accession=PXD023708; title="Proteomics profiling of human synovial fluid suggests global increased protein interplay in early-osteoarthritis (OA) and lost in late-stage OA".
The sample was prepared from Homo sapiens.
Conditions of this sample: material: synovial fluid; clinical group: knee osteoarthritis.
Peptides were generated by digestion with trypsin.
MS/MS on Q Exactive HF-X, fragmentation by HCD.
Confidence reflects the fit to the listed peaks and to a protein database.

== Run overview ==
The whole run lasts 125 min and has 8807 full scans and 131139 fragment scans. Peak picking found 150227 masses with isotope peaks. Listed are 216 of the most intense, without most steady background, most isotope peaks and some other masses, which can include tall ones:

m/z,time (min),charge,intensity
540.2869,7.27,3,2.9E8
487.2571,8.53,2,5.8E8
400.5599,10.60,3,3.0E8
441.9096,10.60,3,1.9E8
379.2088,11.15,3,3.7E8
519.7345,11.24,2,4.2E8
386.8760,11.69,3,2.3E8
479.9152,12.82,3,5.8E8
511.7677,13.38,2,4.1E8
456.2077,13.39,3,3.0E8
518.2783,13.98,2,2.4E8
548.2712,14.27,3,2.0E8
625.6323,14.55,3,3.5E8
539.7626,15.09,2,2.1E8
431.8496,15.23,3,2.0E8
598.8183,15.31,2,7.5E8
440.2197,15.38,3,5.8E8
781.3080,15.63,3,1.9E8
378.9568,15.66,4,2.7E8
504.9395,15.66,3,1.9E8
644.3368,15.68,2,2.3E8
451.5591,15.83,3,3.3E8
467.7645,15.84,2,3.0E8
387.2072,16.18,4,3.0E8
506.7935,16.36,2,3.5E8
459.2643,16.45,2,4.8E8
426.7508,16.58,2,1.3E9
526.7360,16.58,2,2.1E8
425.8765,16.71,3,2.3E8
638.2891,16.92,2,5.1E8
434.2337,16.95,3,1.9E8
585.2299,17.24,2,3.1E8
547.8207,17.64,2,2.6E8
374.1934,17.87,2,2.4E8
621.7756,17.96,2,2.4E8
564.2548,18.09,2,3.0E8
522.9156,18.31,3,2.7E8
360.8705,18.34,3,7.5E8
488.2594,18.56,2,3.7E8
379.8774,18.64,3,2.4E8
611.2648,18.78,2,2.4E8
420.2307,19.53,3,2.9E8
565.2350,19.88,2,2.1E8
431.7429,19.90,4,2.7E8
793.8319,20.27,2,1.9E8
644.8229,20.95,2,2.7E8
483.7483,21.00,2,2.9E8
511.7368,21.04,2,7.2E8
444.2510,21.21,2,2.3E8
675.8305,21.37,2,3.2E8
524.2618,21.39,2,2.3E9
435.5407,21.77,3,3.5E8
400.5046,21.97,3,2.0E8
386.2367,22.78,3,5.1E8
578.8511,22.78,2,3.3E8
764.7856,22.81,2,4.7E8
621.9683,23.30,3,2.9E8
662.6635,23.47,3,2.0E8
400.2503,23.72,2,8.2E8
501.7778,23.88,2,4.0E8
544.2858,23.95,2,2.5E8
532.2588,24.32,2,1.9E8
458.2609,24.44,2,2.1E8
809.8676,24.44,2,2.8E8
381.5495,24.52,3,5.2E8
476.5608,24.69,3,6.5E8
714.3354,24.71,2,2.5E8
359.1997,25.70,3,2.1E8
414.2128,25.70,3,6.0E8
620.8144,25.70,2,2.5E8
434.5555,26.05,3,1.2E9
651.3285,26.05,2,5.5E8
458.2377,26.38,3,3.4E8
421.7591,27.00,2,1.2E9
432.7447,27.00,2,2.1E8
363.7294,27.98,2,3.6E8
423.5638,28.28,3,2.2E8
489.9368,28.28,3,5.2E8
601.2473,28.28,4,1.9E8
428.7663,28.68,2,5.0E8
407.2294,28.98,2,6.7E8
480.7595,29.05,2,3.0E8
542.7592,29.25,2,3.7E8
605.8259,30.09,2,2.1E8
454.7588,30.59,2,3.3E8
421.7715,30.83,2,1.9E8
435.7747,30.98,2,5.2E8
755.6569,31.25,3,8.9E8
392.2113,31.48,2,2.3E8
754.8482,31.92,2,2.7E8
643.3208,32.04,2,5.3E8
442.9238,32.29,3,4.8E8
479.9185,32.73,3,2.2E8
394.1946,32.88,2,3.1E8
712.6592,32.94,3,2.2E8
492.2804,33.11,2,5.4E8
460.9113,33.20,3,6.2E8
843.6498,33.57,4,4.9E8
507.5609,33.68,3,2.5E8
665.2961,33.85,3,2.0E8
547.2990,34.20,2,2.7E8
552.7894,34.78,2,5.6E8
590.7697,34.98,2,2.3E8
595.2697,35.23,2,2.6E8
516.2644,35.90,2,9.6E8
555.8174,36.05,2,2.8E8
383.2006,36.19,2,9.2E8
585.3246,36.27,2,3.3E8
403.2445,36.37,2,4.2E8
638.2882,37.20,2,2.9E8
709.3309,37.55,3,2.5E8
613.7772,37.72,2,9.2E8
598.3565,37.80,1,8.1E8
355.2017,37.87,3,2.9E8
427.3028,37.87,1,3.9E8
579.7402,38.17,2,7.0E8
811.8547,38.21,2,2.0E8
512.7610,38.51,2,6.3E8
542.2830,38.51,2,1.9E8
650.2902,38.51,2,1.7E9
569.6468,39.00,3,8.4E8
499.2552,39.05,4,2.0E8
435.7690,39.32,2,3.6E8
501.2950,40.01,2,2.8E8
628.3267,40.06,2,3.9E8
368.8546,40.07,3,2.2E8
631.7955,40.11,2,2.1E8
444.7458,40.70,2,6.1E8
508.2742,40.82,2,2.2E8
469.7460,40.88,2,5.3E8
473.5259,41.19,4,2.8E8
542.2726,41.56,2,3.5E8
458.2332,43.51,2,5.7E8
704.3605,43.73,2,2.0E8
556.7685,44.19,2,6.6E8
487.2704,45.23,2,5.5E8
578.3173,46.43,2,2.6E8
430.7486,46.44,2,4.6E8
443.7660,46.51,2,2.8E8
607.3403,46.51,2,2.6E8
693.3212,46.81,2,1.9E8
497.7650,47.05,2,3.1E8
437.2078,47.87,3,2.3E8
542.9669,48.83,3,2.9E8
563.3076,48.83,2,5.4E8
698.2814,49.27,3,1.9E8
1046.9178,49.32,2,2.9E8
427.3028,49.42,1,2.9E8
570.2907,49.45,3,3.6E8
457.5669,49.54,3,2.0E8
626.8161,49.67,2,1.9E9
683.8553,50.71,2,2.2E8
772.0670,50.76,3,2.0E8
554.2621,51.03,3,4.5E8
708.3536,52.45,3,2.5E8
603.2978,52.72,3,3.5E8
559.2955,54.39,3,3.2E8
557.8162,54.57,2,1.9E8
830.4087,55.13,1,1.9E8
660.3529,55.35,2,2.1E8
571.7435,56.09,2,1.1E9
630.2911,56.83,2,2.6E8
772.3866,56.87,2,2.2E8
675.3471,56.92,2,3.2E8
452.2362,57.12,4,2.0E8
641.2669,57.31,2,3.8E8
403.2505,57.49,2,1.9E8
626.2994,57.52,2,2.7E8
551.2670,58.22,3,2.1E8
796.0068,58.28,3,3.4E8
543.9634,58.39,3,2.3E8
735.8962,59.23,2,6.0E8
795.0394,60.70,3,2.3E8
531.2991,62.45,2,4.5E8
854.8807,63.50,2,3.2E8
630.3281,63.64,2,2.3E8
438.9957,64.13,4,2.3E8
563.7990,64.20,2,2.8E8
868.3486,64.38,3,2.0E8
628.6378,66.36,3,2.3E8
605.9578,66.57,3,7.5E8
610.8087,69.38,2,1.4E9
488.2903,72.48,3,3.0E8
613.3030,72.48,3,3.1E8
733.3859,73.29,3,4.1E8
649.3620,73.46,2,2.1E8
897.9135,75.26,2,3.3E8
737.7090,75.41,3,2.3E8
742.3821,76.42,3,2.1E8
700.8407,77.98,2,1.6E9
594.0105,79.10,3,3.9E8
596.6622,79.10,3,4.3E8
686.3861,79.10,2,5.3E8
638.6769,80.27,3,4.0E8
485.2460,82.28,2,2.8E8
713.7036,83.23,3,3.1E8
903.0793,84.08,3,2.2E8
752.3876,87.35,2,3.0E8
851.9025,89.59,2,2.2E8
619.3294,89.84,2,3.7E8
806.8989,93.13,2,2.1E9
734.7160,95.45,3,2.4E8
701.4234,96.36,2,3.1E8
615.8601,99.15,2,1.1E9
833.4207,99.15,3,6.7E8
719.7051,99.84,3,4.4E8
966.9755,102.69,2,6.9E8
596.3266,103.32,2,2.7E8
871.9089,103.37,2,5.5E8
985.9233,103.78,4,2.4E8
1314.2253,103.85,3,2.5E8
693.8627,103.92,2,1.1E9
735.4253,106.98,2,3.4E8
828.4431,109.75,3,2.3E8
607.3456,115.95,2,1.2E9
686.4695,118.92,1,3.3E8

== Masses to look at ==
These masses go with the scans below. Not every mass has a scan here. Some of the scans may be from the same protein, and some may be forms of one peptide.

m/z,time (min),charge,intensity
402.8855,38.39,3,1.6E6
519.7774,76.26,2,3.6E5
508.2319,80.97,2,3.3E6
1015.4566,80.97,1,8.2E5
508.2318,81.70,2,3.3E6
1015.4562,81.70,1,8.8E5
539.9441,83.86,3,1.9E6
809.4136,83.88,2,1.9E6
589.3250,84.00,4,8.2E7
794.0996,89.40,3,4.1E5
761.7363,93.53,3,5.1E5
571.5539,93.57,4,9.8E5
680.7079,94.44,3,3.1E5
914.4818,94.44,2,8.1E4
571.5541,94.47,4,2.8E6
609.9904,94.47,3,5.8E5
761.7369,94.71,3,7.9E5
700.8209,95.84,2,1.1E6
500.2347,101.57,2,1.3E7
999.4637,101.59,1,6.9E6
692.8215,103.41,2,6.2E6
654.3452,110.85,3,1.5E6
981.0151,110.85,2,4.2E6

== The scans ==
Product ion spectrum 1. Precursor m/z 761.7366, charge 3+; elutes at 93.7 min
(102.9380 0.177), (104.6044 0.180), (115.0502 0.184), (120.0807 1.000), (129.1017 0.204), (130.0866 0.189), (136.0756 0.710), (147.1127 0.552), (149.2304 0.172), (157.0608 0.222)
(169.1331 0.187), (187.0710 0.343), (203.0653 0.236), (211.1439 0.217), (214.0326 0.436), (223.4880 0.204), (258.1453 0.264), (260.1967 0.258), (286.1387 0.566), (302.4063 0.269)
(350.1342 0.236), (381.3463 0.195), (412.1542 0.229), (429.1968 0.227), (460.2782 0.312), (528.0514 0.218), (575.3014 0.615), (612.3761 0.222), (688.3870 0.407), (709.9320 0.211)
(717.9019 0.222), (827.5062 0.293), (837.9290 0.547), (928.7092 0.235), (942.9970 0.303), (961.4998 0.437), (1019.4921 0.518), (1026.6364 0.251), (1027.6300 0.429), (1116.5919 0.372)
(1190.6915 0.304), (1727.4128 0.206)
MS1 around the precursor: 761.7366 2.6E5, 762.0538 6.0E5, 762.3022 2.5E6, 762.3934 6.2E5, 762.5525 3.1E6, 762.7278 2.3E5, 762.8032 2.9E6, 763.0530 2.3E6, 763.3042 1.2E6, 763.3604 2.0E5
Fragment matches: 147.1127: y1 +K, 575.3014: y4 +PHH[Carbamidomethyl], 688.3870: y5 +L, 1116.5919: y9, 837.9290: y14++, 942.9970: y16++ +PL, 187.0710: b2 +GE, 286.1387: b3 +V, 129.1017: y1-H2O, 130.0866: y1-NH3, 258.1453: a3, 429.1968: PHH[Carbamidomethyl] internal, 120.0807: F immonium
ID: GEVLPLPEANFPSFPLPHH[Carbamidomethyl]K
Probability: 20%
Alternative assignments: GEVLPLPEANFPSFPLPH[Carbamidomethyl]HK, 20%
Localization is not certain.
Source protein: Histidine-rich glycoprotein (HRG, P04196), if the peptide is right

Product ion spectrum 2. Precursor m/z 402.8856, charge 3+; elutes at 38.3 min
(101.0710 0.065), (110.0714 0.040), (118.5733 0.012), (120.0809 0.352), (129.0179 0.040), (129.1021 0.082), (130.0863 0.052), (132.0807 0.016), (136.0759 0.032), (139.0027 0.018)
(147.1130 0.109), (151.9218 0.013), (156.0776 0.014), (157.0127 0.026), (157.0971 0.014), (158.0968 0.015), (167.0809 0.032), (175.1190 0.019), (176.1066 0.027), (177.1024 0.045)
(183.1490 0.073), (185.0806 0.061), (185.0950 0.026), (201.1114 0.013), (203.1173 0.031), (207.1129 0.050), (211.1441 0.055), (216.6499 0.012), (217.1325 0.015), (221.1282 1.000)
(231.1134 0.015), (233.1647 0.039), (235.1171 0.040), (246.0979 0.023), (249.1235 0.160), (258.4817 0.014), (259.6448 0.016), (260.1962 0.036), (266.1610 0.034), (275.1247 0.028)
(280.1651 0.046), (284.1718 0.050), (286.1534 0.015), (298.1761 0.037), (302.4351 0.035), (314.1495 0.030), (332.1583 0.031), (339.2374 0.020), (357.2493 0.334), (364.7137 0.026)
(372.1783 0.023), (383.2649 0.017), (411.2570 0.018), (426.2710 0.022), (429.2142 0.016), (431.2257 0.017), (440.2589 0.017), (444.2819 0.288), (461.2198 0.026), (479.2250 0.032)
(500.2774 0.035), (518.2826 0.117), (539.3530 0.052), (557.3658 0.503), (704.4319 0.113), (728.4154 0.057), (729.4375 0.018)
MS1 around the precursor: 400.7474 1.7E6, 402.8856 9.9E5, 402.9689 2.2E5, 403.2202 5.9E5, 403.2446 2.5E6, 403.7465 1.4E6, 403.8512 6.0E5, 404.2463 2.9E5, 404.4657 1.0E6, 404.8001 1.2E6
Fragment matches: 147.1130: y1 +K, 284.1718: y2 +H, 518.2826: y4 +PH, 259.6448: y4++, 728.4154: y6 +PL, 364.7137: y6++, 332.1583: b3 +FPS, 479.2250: b4 +F, 129.1021: y1-H2O, 130.0863: y1-NH3, 266.1610: y2-H2O, 314.1495: b3-H2O, 461.2198: b4-H2O, 217.1325: a2, 372.1783: PHH internal, 429.2142: PSFP internal, 110.0714: H immonium, 120.0809: F immonium
ID: FPSFPLPHHK
Probability: 75%
Alternative assignments: nothing close
Source protein: Histidine-rich glycoprotein (HRG, P04196), if the peptide is right

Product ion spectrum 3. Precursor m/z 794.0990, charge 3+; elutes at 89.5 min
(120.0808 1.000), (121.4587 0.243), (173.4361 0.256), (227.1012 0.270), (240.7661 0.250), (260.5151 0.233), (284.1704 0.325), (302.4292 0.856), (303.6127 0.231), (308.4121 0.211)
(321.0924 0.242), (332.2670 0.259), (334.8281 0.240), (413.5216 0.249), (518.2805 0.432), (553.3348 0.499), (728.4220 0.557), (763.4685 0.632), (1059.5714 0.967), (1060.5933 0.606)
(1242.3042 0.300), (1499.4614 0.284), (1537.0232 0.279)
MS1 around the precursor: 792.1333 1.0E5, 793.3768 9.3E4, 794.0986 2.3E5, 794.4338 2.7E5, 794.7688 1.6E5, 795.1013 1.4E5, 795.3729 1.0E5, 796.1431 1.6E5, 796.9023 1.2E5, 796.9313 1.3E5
Fragment matches: 284.1704: y2 +HK, 518.2805: y4 +PH, 728.4220: y6 +PL, 1059.5714: y9 +PSF, 553.3348: b5, 763.4685: b7 +PL, 1060.5933: b10 +PEA, 227.1012: PE internal, 120.0808: F immonium
ID: [Delta:H(2)C(2)]-KGEVLPLPEANFPSFPLPHHK
Probability: 30%
Alternative assignments: nothing close
Source protein: Histidine-rich glycoprotein (HRG, P04196), if the peptide is right

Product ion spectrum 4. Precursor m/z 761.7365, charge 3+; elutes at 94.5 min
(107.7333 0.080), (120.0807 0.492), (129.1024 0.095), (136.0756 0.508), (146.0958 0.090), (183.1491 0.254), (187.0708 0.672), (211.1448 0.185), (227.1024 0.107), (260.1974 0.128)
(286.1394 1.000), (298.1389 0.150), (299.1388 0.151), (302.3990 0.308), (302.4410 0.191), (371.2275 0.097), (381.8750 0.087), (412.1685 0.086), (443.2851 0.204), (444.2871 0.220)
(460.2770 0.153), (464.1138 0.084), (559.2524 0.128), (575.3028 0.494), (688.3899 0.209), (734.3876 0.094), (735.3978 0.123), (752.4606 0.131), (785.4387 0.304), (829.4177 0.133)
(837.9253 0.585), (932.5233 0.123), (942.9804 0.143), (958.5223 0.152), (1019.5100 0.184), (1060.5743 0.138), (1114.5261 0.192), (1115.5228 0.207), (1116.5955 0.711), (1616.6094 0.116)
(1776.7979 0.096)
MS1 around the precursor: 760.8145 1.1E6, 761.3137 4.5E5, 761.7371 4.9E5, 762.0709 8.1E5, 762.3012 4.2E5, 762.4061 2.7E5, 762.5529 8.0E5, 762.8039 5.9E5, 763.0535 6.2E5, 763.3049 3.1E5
Fragment matches: 575.3028: y4, 688.3899: y5 +L, 785.4387: y6 +P, 932.5233: y7 +F, 1116.5955: y9 +PS, 837.9253: y14++, 942.9804: y16++ +PL, 187.0708: b2 +GE, 286.1394: b3 +V, 129.1024: y1-H2O, 829.4177: y14-NH3++, 183.1491: LP-CO internal, 211.1448: LP internal, 227.1024: PE internal, 298.1389: PEA internal, 559.2524: PEANF internal, 120.0807: F immonium
ID: GEVLPLPEANFPSFPLPHH[Carbamidomethyl]K
Probability: 20%
Alternative assignments: GEVLPLPEANFPSFPLPH[Carbamidomethyl]HK, 20%
Localization is not certain.
Source protein: Histidine-rich glycoprotein (HRG, P04196), if the peptide is right

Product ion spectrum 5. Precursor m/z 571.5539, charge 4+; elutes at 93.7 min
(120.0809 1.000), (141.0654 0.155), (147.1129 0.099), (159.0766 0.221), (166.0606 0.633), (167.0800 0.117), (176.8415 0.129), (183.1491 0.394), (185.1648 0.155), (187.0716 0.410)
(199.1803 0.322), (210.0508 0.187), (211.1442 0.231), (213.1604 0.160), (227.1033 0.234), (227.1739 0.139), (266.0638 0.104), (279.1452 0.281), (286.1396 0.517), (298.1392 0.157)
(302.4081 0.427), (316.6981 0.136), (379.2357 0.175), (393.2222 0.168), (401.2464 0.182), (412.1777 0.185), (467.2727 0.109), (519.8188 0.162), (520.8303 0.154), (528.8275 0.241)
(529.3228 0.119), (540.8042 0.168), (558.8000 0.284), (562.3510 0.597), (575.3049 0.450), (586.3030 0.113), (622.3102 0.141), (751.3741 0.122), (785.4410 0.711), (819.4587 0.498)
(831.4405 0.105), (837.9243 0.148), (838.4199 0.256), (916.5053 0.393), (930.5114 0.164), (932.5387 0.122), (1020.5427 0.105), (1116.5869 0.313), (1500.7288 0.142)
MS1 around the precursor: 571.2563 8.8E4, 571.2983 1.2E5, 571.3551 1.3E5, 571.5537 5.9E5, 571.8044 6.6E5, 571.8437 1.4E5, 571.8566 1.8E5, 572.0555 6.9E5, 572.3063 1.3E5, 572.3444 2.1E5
Fragment matches: 147.1129: y1 +K, 575.3049: y4 +PH[Carbamidomethyl]H, 785.4410: y6 +PL, 393.2222: y6++, 1116.5869: y9 +PSF, 558.8000: y9++, 837.9243: y14++, 187.0716: b2 +GE, 286.1396: b3 +V, 1020.5427: b10, 159.0766: a2, 298.1392: PEA internal, 120.0809: F immonium, 838.4199: y14++ 13C
ID: GEVLPLPEANFPSFPLPH[Carbamidomethyl]HK
Probability: 20%
Alternative assignments: GEVLPLPEANFPSFPLPHH[Carbamidomethyl]K, 20%
Localization is not certain.
Source protein: Histidine-rich glycoprotein (HRG, P04196), if the peptide is right

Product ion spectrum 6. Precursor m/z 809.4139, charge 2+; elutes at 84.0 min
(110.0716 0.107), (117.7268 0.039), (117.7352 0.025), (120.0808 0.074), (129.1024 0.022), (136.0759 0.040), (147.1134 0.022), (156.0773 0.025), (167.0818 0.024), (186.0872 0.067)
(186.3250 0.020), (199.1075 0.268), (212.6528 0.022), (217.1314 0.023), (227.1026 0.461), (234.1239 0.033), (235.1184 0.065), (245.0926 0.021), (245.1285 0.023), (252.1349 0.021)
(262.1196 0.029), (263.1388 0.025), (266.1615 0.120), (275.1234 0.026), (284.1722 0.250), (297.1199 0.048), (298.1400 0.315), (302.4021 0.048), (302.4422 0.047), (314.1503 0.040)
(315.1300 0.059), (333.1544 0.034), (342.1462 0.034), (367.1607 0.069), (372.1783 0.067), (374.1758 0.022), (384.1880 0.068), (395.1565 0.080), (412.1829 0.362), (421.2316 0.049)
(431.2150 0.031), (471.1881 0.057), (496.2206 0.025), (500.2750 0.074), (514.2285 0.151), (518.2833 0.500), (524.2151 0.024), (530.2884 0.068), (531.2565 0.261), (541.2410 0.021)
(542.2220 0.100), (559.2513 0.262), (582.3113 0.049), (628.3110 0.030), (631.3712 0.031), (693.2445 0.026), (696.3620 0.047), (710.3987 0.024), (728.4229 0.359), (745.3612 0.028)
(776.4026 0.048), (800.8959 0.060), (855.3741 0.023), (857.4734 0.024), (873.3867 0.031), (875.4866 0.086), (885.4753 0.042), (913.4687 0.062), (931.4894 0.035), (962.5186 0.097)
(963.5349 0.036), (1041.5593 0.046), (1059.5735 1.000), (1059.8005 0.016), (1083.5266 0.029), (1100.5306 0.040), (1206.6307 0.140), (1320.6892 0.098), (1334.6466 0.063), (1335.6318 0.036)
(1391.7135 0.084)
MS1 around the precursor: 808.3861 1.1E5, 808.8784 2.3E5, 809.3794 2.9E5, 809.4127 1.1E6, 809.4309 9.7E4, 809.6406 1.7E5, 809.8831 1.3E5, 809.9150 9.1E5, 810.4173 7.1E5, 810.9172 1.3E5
Fragment matches: 147.1134: y1 +K, 284.1722: y2 +H, 421.2316: y3 +H, 518.2833: y4 +P, 631.3712: y5 +L, 728.4229: y6 +P, 875.4866: y7 +F, 962.5186: y8 +S, 1059.5735: y9 +P, 530.2884: y9++, 1206.6307: y10 +F, 1320.6892: y11 +N, 1391.7135: y12 +A, 696.3620: y12++, 227.1026: b2 +PE, 298.1400: b3 +A, 412.1829: b4 +N, 559.2513: b5 +F, 1100.5306: b10, 1334.6466: b12 +PH, 129.1024: y1-H2O, 266.1615: y2-H2O, 500.2750: y4-H2O, 1041.5593: y9-H2O, 395.1565: b4-NH3, 541.2410: b5-H2O, 542.2220: b5-NH3, 873.3867: b8-NH3, 1083.5266: b10-NH3, 199.1075: a2, 384.1880: a4, 531.2565: a5, 800.8959: precursor-NH3++, 186.0872: AN internal, 217.1314: FP-CO internal, 234.1239: NF-CO internal, 235.1184: PH internal, 245.1285: FP internal, 262.1196: NF internal, 275.1234: HH internal, 297.1199: EAN-H2O internal, 315.1300: EAN internal, 333.1544: ANF internal, 372.1783: PHH internal, 582.3113: PLPHH internal, 110.0716: H immonium, 120.0808: F immonium
ID: PEANFPSFPLPHHK
Probability: 99%
Alternative assignments: nothing close
Source protein: Histidine-rich glycoprotein (HRG, P04196)

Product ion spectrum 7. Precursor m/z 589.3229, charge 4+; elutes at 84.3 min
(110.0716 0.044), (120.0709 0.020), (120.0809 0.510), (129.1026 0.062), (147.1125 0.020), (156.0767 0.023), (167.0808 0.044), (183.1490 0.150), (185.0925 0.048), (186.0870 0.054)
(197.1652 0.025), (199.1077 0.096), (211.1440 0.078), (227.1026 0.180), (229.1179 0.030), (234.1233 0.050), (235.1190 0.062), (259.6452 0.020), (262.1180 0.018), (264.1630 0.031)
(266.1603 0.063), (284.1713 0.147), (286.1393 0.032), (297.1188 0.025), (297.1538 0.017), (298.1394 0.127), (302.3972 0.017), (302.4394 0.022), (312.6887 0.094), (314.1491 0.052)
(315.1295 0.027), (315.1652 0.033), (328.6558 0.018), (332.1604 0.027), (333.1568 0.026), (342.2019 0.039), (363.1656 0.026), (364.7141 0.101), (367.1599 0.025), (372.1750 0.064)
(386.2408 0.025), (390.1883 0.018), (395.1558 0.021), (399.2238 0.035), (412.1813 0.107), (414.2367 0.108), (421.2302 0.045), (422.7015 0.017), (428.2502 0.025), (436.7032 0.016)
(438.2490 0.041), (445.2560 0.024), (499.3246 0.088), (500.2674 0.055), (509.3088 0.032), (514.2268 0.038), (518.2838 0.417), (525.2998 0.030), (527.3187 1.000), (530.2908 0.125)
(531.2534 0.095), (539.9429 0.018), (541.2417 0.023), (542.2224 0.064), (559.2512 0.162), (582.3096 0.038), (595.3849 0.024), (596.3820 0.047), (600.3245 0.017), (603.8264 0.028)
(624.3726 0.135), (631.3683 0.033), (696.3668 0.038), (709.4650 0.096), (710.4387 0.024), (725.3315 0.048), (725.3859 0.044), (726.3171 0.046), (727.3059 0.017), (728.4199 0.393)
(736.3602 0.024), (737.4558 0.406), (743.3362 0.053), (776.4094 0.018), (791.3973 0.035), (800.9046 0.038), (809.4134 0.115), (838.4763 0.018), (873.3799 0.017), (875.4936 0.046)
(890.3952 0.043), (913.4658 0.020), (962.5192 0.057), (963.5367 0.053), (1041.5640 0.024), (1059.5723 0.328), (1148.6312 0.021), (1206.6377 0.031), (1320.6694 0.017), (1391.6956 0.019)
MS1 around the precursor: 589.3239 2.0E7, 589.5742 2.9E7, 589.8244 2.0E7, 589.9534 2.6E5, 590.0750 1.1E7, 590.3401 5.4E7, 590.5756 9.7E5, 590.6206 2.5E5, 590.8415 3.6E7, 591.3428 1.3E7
Against scan 6, the neutral mass is about 736.45 Da heavier. Recurring here: scan 6's y5, y6, y7, y8, y9, y9++, y10 and y12++. Shifted by that mass: that scan's b4 to 1148.6312 (b11 here).
Fragment matches: 147.1125: y1 +K, 284.1713: y2 +H, 421.2302: y3 +H, 518.2838: y4 +P, 259.6452: y4++, 631.3683: y5 +L, 728.4199: y6 +P, 364.7141: y6++, 875.4936: y7 +F, 438.2490: y7++, 962.5192: y8 +S, 1059.5723: y9 +P, 530.2908: y9++, 1206.6377: y10 +F, 603.8264: y10++, 696.3668: y12++ +AN, 809.4134: y14++ +PE, 539.9429: y14+++, 315.1652: b3 +KGE, 414.2367: b4 +V, 527.3187: b5 +L, 264.1630: b5++, 624.3726: b6 +P, 312.6887: b6++, 737.4558: b7 +L, 1148.6312: b11, 129.1026: y1-H2O, 266.1603: y2-H2O, 1041.5640: y9-H2O, 800.9046: y14-NH3++, 297.1538: b3-H2O, 298.1394: b3-NH3, 199.1077: b4-NH3++, 509.3088: b5-H2O, 386.2408: a4, 499.3246: a5, 709.4650: a7, 167.0808: PS-H2O internal, 183.1490: LP-CO internal, 185.0925: PS internal, 186.0870: AN internal, 211.1440: LP internal, 227.1026: PE internal, 229.1179: EV internal, 234.1233: NF-CO internal, 235.1190: PH internal, 262.1180: NF internal, 286.1393: GEV internal, 297.1188: EAN-H2O internal, 314.1491: FPS-H2O internal, 315.1295: EAN internal, 332.1604: FPS internal, 333.1568: ANF internal, 342.2019: EVL internal, 372.1750: PHH internal, 399.2238: GEVL internal, 412.1813: PEAN internal, 445.2560: PLPH internal, 559.2512: PEANF internal, 110.0716: H immonium, 120.0809: F immonium
ID: KGEVLPLPEANFPSFPLPHHK
Probability: 99%
Alternative assignments: nothing close
Source protein: Histidine-rich glycoprotein (HRG, P04196)

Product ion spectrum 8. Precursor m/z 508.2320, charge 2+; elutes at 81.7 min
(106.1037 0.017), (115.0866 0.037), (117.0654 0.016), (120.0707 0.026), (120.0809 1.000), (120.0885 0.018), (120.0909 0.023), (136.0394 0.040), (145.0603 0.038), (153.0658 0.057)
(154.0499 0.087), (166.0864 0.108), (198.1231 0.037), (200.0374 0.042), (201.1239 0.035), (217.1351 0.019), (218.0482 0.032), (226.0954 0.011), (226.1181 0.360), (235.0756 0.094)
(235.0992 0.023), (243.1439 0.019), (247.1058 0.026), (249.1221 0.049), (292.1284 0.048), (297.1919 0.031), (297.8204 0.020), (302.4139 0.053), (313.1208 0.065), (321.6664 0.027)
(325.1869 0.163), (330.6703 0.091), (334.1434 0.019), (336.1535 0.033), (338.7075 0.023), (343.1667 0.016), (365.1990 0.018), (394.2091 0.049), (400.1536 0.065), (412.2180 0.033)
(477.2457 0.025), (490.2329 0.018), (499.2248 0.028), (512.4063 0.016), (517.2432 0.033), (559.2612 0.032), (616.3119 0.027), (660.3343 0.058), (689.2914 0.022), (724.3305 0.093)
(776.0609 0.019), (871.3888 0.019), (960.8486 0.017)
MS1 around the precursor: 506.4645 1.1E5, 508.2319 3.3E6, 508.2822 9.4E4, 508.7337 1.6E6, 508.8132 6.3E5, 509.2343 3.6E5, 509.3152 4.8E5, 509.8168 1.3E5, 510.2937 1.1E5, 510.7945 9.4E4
Fragment matches: 166.0864: y1 +F, 313.1208: y2 +M[Oxidation], 400.1536: y3 +S, 499.2248: y4 +V, 724.3305: y6 +PQ, 871.3888: y7 +F, 145.0603: b2 +SG, 292.1284: b3 +F, 517.2432: b5 +PQ, 616.3119: b6 +V, 249.1221: y2-CH4SO, 336.1535: y3-CH4SO, 660.3343: y6-CH4SO, 117.0654: a2, 198.1231: PQ-CO internal, 226.1181: PQ internal, 235.0756: SM[Oxidation] internal, 325.1869: PQV internal, 334.1434: VSM[Oxidation] internal, 412.2180: PQVS internal, 120.0809: F immonium
ID: SGFPQVSM[Oxidation]F
Probability: 99%
Alternative assignments: nothing close
Source protein: Histidine-rich glycoprotein (HRG, P04196)

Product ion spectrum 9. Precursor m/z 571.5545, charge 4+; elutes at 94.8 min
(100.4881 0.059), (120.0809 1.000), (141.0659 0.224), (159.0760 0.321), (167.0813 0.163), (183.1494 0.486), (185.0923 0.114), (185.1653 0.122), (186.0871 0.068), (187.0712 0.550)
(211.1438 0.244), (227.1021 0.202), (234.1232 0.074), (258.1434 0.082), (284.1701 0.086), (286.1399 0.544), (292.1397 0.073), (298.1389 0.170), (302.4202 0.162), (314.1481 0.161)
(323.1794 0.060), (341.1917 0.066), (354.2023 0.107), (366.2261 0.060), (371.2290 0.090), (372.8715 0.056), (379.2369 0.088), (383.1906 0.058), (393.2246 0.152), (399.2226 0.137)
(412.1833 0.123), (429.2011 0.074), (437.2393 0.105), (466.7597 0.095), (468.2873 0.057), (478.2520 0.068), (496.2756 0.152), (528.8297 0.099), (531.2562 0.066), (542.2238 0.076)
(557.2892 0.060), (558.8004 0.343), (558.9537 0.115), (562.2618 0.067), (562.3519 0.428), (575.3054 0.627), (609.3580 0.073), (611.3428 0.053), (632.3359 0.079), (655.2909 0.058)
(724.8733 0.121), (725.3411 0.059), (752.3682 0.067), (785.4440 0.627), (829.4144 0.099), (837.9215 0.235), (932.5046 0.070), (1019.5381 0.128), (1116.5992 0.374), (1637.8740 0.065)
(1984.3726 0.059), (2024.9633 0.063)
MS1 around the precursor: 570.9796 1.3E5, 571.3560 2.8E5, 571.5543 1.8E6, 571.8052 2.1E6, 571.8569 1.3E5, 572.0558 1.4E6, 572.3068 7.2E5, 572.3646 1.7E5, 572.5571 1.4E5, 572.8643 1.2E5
Fragment matches: 341.1917: y2 +H[Carbamidomethyl]K, 478.2520: y3 +H, 575.3054: y4 +P, 785.4440: y6 +PL, 393.2246: y6++, 932.5046: y7 +F, 466.7597: y7++, 1019.5381: y8 +S, 1116.5992: y9 +P, 558.8004: y9++, 372.8715: y9+++, 632.3359: y10++ +F, 724.8733: y12++ +AN, 837.9215: y14++ +PE, 558.9537: y14+++, 187.0712: b2 +GE, 286.1399: b3 +V, 399.2226: b4 +L, 496.2756: b5 +P, 609.3580: b6 +L, 829.4144: y14-NH3++, 159.0760: a2, 258.1434: a3, 371.2290: a4, 167.0813: PS-H2O internal, 183.1494: LP-CO internal, 185.0923: PS internal, 186.0871: AN internal, 211.1438: LP internal, 227.1021: PE internal, 298.1389: PEA internal, 412.1833: PEAN internal, 429.2011: PHH[Carbamidomethyl] internal, 437.2393: PLPE internal, 120.0809: F immonium
ID: GEVLPLPEANFPSFPLPHH[Carbamidomethyl]K
Probability: 45%
Alternative assignments: GEVLPLPEANFPSFPLPH[Carbamidomethyl]HK, 20%; GEVLPLPEANFPSFPLPHHK[Carbamidomethyl], 10%
Localization is not certain.
Source protein: Histidine-rich glycoprotein (HRG, P04196), if the peptide is right

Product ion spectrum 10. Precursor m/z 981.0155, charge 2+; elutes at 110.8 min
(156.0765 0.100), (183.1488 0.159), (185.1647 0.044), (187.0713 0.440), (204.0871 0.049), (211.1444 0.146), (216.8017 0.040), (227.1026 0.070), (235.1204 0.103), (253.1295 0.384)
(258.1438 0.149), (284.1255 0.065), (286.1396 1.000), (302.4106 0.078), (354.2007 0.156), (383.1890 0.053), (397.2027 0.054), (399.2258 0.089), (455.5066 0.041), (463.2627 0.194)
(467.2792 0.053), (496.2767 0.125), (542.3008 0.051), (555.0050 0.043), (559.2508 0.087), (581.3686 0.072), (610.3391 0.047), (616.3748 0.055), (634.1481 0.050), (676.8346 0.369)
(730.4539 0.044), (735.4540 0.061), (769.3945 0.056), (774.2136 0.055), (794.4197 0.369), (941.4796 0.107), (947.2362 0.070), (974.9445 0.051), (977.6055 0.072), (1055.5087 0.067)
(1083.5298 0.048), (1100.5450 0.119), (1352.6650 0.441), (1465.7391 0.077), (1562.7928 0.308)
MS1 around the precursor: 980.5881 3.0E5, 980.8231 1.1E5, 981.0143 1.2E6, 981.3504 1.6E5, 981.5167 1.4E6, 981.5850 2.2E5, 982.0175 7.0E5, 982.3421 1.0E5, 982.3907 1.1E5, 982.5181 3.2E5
Fragment matches: 156.0765: y1 +H, 253.1295: y2 +P, 463.2627: y4 +PL, 610.3391: y5 +F, 794.4197: y7 +PS, 941.4796: y8 +F, 1352.6650: y12, 676.8346: y12++, 1465.7391: y13 +L, 1562.7928: y14 +P, 187.0713: b2 +GE, 286.1396: b3 +V, 399.2258: b4 +L, 496.2767: b5 +P, 235.1204: y2-H2O, 258.1438: a3, 183.1488: LP-CO internal, 211.1444: LP internal, 227.1026: PE internal, 542.3008: PSFPL internal, 559.2508: PEANF internal
ID: GEVLPLPEANFPSFPLPH
Probability: 99%
Alternative assignments: nothing close
Source protein: Histidine-rich glycoprotein (HRG, P04196)

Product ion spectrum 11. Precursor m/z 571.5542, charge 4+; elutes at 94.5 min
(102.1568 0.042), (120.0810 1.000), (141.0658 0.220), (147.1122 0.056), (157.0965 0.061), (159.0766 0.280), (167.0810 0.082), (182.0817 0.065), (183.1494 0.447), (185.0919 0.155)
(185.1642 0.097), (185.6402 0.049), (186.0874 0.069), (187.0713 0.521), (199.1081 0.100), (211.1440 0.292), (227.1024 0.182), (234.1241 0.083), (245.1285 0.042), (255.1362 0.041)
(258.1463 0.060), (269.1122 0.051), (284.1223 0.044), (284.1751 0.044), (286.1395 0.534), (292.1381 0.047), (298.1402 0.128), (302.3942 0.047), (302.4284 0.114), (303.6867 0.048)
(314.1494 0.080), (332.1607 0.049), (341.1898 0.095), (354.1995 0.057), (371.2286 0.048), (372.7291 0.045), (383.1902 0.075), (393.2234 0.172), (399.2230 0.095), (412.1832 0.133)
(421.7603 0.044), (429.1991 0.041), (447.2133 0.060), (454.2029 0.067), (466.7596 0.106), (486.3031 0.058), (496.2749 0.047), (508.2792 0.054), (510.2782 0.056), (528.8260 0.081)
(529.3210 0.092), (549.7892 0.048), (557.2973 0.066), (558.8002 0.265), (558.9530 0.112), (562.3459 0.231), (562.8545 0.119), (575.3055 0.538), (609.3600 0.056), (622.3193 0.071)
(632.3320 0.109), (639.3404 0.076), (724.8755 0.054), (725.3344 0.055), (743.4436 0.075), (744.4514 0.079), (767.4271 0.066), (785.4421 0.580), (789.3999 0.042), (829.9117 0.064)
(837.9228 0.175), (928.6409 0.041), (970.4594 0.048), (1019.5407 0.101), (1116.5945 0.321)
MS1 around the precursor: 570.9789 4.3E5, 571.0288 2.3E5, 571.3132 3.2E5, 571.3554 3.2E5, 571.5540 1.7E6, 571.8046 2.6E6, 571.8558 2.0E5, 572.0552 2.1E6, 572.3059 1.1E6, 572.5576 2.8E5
Fragment matches: 147.1122: y1 +K, 341.1898: y2 +H[Carbamidomethyl], 575.3055: y4 +PH, 785.4421: y6 +PL, 393.2234: y6++, 466.7596: y7++ +F, 1019.5407: y8 +S, 510.2782: y8++, 1116.5945: y9 +P, 558.8002: y9++, 632.3320: y10++ +F, 724.8755: y12++ +AN, 789.3999: y13++ +E, 837.9228: y14++ +P, 558.9530: y14+++, 187.0713: b2 +GE, 286.1395: b3 +V, 399.2230: b4 +L, 496.2749: b5 +P, 609.3600: b6 +L, 557.2973: y4-H2O, 549.7892: y9-H2O++, 159.0766: a2, 258.1463: a3, 371.2286: a4, 157.0965: PS-CO internal, 167.0810: PS-H2O internal, 183.1494: LP-CO internal, 185.0919: PS internal, 186.0874: AN internal, 199.1081: PE-CO internal, 211.1440: LP internal, 227.1024: PE internal, 245.1285: FP internal, 298.1402: PEA internal, 314.1494: FPS-H2O internal, 332.1607: FPS internal, 412.1832: PEAN internal, 429.1991: PHH[Carbamidomethyl] internal, 508.2792: PLPEA internal, 622.3193: PLPEAN internal, 639.3404: PLPHH[Carbamidomethyl] internal, 120.0810: F immonium
ID: GEVLPLPEANFPSFPLPHH[Carbamidomethyl]K
Probability: 40%
Alternative assignments: GEVLPLPEANFPSFPLPH[Carbamidomethyl]HK, 30%
Localization is not certain.
Source protein: Histidine-rich glycoprotein (HRG, P04196), if the peptide is right

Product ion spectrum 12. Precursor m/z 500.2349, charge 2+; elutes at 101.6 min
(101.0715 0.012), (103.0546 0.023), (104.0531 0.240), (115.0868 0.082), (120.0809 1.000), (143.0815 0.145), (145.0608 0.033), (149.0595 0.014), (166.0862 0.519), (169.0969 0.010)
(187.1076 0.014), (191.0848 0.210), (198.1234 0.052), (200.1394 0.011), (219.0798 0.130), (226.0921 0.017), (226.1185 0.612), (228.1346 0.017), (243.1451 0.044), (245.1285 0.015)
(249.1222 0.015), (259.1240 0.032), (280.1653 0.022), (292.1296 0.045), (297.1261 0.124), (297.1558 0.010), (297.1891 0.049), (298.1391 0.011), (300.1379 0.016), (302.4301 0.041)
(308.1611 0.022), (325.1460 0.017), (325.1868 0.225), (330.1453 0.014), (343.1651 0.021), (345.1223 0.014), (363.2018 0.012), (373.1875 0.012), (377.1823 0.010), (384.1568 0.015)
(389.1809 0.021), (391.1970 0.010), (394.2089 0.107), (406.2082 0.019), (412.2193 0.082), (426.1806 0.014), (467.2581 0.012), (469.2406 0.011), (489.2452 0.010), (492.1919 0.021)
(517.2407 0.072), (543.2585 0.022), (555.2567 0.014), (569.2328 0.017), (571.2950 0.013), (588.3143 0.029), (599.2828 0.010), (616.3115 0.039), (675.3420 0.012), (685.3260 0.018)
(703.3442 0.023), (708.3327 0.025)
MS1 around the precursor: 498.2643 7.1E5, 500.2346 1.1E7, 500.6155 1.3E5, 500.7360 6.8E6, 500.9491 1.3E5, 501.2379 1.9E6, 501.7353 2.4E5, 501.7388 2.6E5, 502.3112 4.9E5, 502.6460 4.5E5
Relative to scan 8, the neutral mass is about 15.99 Da lighter. The peaks in common include that scan's b2, b3, b5, b6 and y1. Shifted by that mass: that scan's y2 to 297.1261, y3 to 384.1568, y6 to 708.3327.
Fragment matches: 166.0862: y1 +F, 297.1261: y2 +M, 384.1568: y3 +S, 708.3327: y6 +PQV, 145.0608: b2 +SG, 292.1296: b3 +F, 389.1809: b4 +P, 517.2407: b5 +Q, 616.3115: b6 +V, 703.3442: b7 +S, 599.2828: b6-NH3, 685.3260: b7-H2O, 489.2452: a5, 588.3143: a6, 675.3420: a7, 169.0969: VS-H2O internal, 187.1076: VS internal, 191.0848: SM-CO internal, 198.1234: PQ-CO internal, 200.1394: QV-CO internal, 219.0798: SM internal, 226.1185: PQ internal, 228.1346: QV internal, 245.1285: FP internal, 325.1868: PQV internal, 373.1875: FPQ internal, 412.2193: PQVS internal, 543.2585: PQVSM internal, 101.0715: Q immonium, 104.0531: M immonium, 120.0809: F immonium
ID: SGFPQVSMF
Probability: 99%
Alternative assignments: nothing close
Source protein: Histidine-rich glycoprotein (HRG, P04196)

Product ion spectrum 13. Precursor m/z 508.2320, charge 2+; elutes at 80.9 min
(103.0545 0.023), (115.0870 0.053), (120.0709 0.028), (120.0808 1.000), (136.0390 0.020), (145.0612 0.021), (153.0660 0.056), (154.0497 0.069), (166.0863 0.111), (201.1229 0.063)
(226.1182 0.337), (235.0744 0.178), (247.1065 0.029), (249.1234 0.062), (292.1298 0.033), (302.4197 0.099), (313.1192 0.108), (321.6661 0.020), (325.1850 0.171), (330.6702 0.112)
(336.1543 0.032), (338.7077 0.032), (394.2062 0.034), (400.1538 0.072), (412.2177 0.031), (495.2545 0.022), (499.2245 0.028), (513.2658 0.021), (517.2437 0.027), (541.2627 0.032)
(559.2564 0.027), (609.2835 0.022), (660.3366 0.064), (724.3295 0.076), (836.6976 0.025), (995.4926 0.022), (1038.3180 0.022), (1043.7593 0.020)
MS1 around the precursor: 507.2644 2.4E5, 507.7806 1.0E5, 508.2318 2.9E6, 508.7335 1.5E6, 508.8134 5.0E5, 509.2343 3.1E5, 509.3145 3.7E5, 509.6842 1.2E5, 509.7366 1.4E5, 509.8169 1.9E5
The same precursor as scan 8. Shared peaks include scan 8's b2, b3, b5, y1, y2, y3, y4 and y6.
Fragment matches: 166.0863: y1 +F, 313.1192: y2 +M[Oxidation], 400.1538: y3 +S, 499.2245: y4 +V, 724.3295: y6 +PQ, 145.0612: b2 +SG, 292.1298: b3 +F, 517.2437: b5 +PQ, 249.1234: y2-CH4SO, 336.1543: y3-CH4SO, 660.3366: y6-CH4SO, 226.1182: PQ internal, 235.0744: SM[Oxidation] internal, 325.1850: PQV internal, 412.2177: PQVS internal, 559.2564: PQVSM[Oxidation] internal, 120.0808: F immonium
ID: SGFPQVSM[Oxidation]F
Probability: 99%
Alternative assignments: nothing close
Source protein: Histidine-rich glycoprotein (HRG, P04196)

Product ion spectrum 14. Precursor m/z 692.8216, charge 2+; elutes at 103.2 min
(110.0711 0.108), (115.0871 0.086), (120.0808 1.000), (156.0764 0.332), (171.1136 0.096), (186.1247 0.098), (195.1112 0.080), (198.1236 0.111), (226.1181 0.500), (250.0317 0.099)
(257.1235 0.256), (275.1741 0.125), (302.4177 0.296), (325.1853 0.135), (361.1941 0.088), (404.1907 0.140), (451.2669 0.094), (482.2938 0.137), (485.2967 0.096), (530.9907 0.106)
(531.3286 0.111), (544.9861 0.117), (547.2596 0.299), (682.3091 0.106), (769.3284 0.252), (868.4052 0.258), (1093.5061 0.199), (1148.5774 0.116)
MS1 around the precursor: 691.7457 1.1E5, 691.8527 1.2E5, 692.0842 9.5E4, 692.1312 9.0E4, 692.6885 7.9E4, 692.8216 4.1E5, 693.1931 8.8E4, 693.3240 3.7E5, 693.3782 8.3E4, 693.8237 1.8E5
Against scan 12, the neutral mass is about 385.17 Da heavier. Moved by the same mass: that scan's y2 to 682.3091 (y5 here), y3 to 769.3284 (y6 here), y6 to 1093.5061 (y9 here).
Fragment matches: 156.0764: y1 +H, 257.1235: y2 +T, 404.1907: y3 +F, 682.3091: y5 +MF, 769.3284: y6 +S, 868.4052: y7 +V, 1093.5061: y9 +PQ, 547.2596: y9++, 198.1236: PQ-CO internal, 226.1181: PQ internal, 325.1853: PQV internal, 110.0711: H immonium, 120.0808: F immonium
ID: SGFPQVSMFFTH
Probability: 99%
Alternative assignments: nothing close
Source protein: Histidine-rich glycoprotein (HRG, P04196)

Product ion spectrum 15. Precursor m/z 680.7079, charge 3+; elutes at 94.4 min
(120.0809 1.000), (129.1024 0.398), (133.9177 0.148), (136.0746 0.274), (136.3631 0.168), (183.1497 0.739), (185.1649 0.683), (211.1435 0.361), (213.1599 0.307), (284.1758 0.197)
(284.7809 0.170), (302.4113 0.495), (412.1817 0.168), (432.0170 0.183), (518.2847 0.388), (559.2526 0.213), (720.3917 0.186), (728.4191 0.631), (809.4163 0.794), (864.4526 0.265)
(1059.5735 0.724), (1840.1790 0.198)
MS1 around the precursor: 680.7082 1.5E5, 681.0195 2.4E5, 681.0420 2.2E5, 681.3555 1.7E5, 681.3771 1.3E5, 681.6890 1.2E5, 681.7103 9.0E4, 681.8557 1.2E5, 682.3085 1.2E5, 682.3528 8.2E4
Against scan 7, this peptide measures about 314.16 Da lighter. The peaks in common include that scan's y2, y4, y6, y9 and y14++. Shifted by that mass: scan 7's b5 to 213.1599 (b2 here).
Fragment matches: 284.1758: y2 +HK, 518.2847: y4 +PH, 728.4191: y6 +PL, 1059.5735: y9 +PSF, 809.4163: y14++, 213.1599: b2 +VL, 129.1024: y1-H2O, 185.1649: a2, 183.1497: LP-CO internal, 211.1435: LP internal, 412.1817: PEAN internal, 559.2526: PEANF internal, 120.0809: F immonium
ID: VLPLPEANFPSFPLPHHK
Probability: 90%
Alternative assignments: nothing close
Source protein: Histidine-rich glycoprotein (HRG, P04196)

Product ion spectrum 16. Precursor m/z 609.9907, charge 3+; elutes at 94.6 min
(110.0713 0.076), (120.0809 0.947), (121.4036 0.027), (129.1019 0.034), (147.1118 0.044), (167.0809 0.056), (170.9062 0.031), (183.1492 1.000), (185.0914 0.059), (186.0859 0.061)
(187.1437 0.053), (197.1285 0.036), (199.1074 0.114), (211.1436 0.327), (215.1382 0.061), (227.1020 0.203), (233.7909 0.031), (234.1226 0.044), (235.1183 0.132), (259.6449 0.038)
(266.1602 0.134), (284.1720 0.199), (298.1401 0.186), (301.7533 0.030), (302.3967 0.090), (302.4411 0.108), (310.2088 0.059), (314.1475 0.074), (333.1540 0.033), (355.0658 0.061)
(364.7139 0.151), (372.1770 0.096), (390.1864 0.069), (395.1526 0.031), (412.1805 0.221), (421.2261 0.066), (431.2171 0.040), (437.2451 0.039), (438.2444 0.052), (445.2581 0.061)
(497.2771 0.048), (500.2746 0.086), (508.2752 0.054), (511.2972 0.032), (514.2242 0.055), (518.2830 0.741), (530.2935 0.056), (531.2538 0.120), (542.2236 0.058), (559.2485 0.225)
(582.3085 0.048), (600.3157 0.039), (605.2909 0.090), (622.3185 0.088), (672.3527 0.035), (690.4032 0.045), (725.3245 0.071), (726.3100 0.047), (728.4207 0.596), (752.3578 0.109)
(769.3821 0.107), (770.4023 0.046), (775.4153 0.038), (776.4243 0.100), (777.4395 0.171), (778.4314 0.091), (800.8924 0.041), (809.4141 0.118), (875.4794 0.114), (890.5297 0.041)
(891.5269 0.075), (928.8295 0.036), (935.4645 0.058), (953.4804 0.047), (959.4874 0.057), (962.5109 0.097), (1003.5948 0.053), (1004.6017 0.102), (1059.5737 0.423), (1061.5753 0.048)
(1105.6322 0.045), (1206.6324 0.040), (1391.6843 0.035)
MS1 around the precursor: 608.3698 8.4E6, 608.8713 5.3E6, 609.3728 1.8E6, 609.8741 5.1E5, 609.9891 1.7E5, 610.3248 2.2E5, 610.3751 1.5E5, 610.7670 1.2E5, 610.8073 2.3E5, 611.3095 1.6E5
Compared with scan 6, the neutral mass is about 210.14 Da heavier. The peaks in common include that scan's y3, y4, y6, y7, y8, y9, y9++ and y10. Moved by the same mass: scan 6's b2 to 437.2451 (b4 here), b3 to 508.2752 (b5 here), b4 to 622.3185 (b6 here), b5 to 769.3821 (b7 here).
Fragment matches: 147.1118: y1 +K, 284.1720: y2 +H, 421.2261: y3 +H, 518.2830: y4 +P, 259.6449: y4++, 728.4207: y6 +PL, 364.7139: y6++, 875.4794: y7 +F, 438.2444: y7++, 962.5109: y8 +S, 1059.5737: y9 +P, 530.2935: y9++, 1206.6324: y10 +F, 809.4141: y14++, 211.1436: b2 +PL, 437.2451: b4 +PE, 508.2752: b5 +A, 622.3185: b6 +N, 769.3821: b7 +F, 953.4804: b9 +PS, 129.1019: y1-H2O, 266.1602: y2-H2O, 500.2746: y4-H2O, 800.8924: y14-NH3++, 605.2909: b6-NH3, 752.3578: b7-NH3, 935.4645: b9-H2O, 183.1492: a2, 167.0809: PS-H2O internal, 185.0914: PS internal, 186.0859: AN internal, 199.1074: PE-CO internal, 227.1020: PE internal, 235.1183: PH internal, 298.1401: PEA internal, 333.1540: ANF internal, 372.1770: PHH internal, 412.1805: PEAN internal, 445.2581: PLPH internal, 559.2485: PEANF internal, 110.0713: H immonium, 120.0809: F immonium
ID: PLPEANFPSFPLPHHK
Probability: 99%
Alternative assignments: nothing close
Source protein: Histidine-rich glycoprotein (HRG, P04196)

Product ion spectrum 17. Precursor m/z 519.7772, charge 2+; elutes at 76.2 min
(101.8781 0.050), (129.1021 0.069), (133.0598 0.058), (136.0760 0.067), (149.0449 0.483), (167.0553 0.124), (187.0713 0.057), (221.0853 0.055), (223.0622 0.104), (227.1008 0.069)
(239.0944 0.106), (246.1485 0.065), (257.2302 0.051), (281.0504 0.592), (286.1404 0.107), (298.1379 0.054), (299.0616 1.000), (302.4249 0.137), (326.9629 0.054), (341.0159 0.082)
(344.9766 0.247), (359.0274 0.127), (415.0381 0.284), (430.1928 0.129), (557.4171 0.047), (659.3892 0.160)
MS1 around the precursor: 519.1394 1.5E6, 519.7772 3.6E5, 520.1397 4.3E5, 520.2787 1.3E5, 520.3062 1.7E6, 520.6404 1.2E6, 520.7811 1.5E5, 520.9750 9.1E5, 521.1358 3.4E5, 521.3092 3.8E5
Compared with scan 10, this peptide measures about 922.48 Da lighter. Recurring here: that scan's b2 and b3. Moved by the same mass: that scan's y12 to 430.1928 (y4 here).
Fragment matches: 133.0598: y1 +N, 430.1928: y4 +PEA, 187.0713: b2 +GE, 286.1404: b3 +V
ID: GEVLPLPEAN
Probability: 70%
Alternative assignments: nothing close
Source protein: Histidine-rich glycoprotein (HRG, P04196), if the peptide is right

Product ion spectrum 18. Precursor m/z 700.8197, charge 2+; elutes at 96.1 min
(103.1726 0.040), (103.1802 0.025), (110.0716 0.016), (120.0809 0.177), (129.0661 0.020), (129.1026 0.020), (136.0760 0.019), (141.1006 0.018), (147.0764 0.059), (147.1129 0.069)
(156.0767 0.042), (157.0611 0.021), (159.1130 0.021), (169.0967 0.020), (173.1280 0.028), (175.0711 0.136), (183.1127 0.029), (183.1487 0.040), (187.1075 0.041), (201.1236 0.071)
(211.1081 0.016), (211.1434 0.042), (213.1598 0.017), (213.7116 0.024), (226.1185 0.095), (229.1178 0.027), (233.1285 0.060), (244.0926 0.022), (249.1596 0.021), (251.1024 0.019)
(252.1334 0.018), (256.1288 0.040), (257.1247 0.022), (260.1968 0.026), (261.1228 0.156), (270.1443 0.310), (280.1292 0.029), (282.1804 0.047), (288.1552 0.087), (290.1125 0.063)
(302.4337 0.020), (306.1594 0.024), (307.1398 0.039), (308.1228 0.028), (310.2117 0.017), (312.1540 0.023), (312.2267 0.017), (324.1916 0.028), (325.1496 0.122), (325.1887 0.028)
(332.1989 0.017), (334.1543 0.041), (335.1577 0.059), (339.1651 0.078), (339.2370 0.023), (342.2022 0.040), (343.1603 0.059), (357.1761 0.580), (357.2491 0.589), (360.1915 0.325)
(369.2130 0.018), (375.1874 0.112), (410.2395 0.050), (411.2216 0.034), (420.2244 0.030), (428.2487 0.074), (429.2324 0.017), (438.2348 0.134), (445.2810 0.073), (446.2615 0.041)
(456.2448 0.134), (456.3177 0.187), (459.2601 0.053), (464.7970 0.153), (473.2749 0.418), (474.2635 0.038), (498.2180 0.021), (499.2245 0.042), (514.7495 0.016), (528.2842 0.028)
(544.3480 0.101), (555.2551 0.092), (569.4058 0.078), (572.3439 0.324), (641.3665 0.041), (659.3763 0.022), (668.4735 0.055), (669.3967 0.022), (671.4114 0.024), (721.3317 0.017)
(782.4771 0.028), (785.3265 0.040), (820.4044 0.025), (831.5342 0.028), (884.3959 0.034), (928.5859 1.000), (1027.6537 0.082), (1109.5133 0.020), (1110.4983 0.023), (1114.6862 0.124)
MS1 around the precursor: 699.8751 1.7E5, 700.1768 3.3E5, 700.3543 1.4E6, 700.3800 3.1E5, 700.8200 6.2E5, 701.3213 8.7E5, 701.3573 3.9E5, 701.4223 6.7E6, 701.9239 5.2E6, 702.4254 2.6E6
Fragment matches: 156.0767: y1 +H, 257.1247: y2 +T, 785.3265: y6, 884.3959: y7 +V, 1109.5133: y9 +PQ, 555.2551: y9++, 721.3317: y6-CH4SO, 498.2180: y8-NH3++, 499.2245: b5-H2O, 110.0716: H immonium, 120.0809: F immonium
ID: SGFPQVSM[Oxidation]FFTH
Probability: 30%
Alternative assignments: nothing close
Source protein: Histidine-rich glycoprotein (HRG, P04196), if the peptide is right

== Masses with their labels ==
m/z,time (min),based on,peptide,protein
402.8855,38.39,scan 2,FPSFPLPHHK (uncertain),"HRG, if the peptide is right"
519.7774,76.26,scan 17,GEVLPLPEAN (uncertain),"HRG, if the peptide is right"
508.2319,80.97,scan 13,SGFPQVSM[Oxidation]F,HRG
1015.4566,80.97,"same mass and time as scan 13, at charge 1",SGFPQVSM[Oxidation]F,HRG
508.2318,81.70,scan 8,SGFPQVSM[Oxidation]F,HRG
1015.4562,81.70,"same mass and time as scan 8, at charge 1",SGFPQVSM[Oxidation]F,HRG
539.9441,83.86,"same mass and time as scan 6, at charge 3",PEANFPSFPLPHHK,HRG
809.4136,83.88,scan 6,PEANFPSFPLPHHK,HRG
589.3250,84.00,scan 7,KGEVLPLPEANFPSFPLPHHK,HRG
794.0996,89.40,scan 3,[Delta:H(2)C(2)]-KGEVLPLPEANFPSFPLPHHK (only a guess),"HRG, if the peptide is right"
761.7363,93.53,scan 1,GEVLPLPEANFPSFPLPHH[Carbamidomethyl]K (only a guess),"HRG, if the peptide is right"
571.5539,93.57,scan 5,GEVLPLPEANFPSFPLPH[Carbamidomethyl]HK (only a guess),"HRG, if the peptide is right"
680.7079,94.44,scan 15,VLPLPEANFPSFPLPHHK,HRG
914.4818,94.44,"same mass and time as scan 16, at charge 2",PLPEANFPSFPLPHHK,HRG
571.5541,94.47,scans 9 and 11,GEVLPLPEANFPSFPLPHH[Carbamidomethyl]K (only a guess),"HRG, if the peptide is right"
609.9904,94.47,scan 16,PLPEANFPSFPLPHHK,HRG
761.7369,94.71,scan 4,GEVLPLPEANFPSFPLPHH[Carbamidomethyl]K (only a guess),"HRG, if the peptide is right"
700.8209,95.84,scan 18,SGFPQVSM[Oxidation]FFTH (only a guess),"HRG, if the peptide is right"
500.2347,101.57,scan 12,SGFPQVSMF,HRG
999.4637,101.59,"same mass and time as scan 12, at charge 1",SGFPQVSMF,HRG
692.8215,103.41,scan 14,SGFPQVSMFFTH,HRG
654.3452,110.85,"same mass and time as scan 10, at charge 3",GEVLPLPEANFPSFPLPH,HRG
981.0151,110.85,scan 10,GEVLPLPEANFPSFPLPH,HRG

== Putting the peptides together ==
- Scans 6, 7, 8, 10, 12, 13, 14, 15 and 16: 7 peptides of Histidine-rich glycoprotein (HRG, P04196). These scans cover residues 466-486 and 510-521 of its 525 residues. Scans 1, 2, 3, 4, 5, 9, 11, 17 and 18 may belong here too.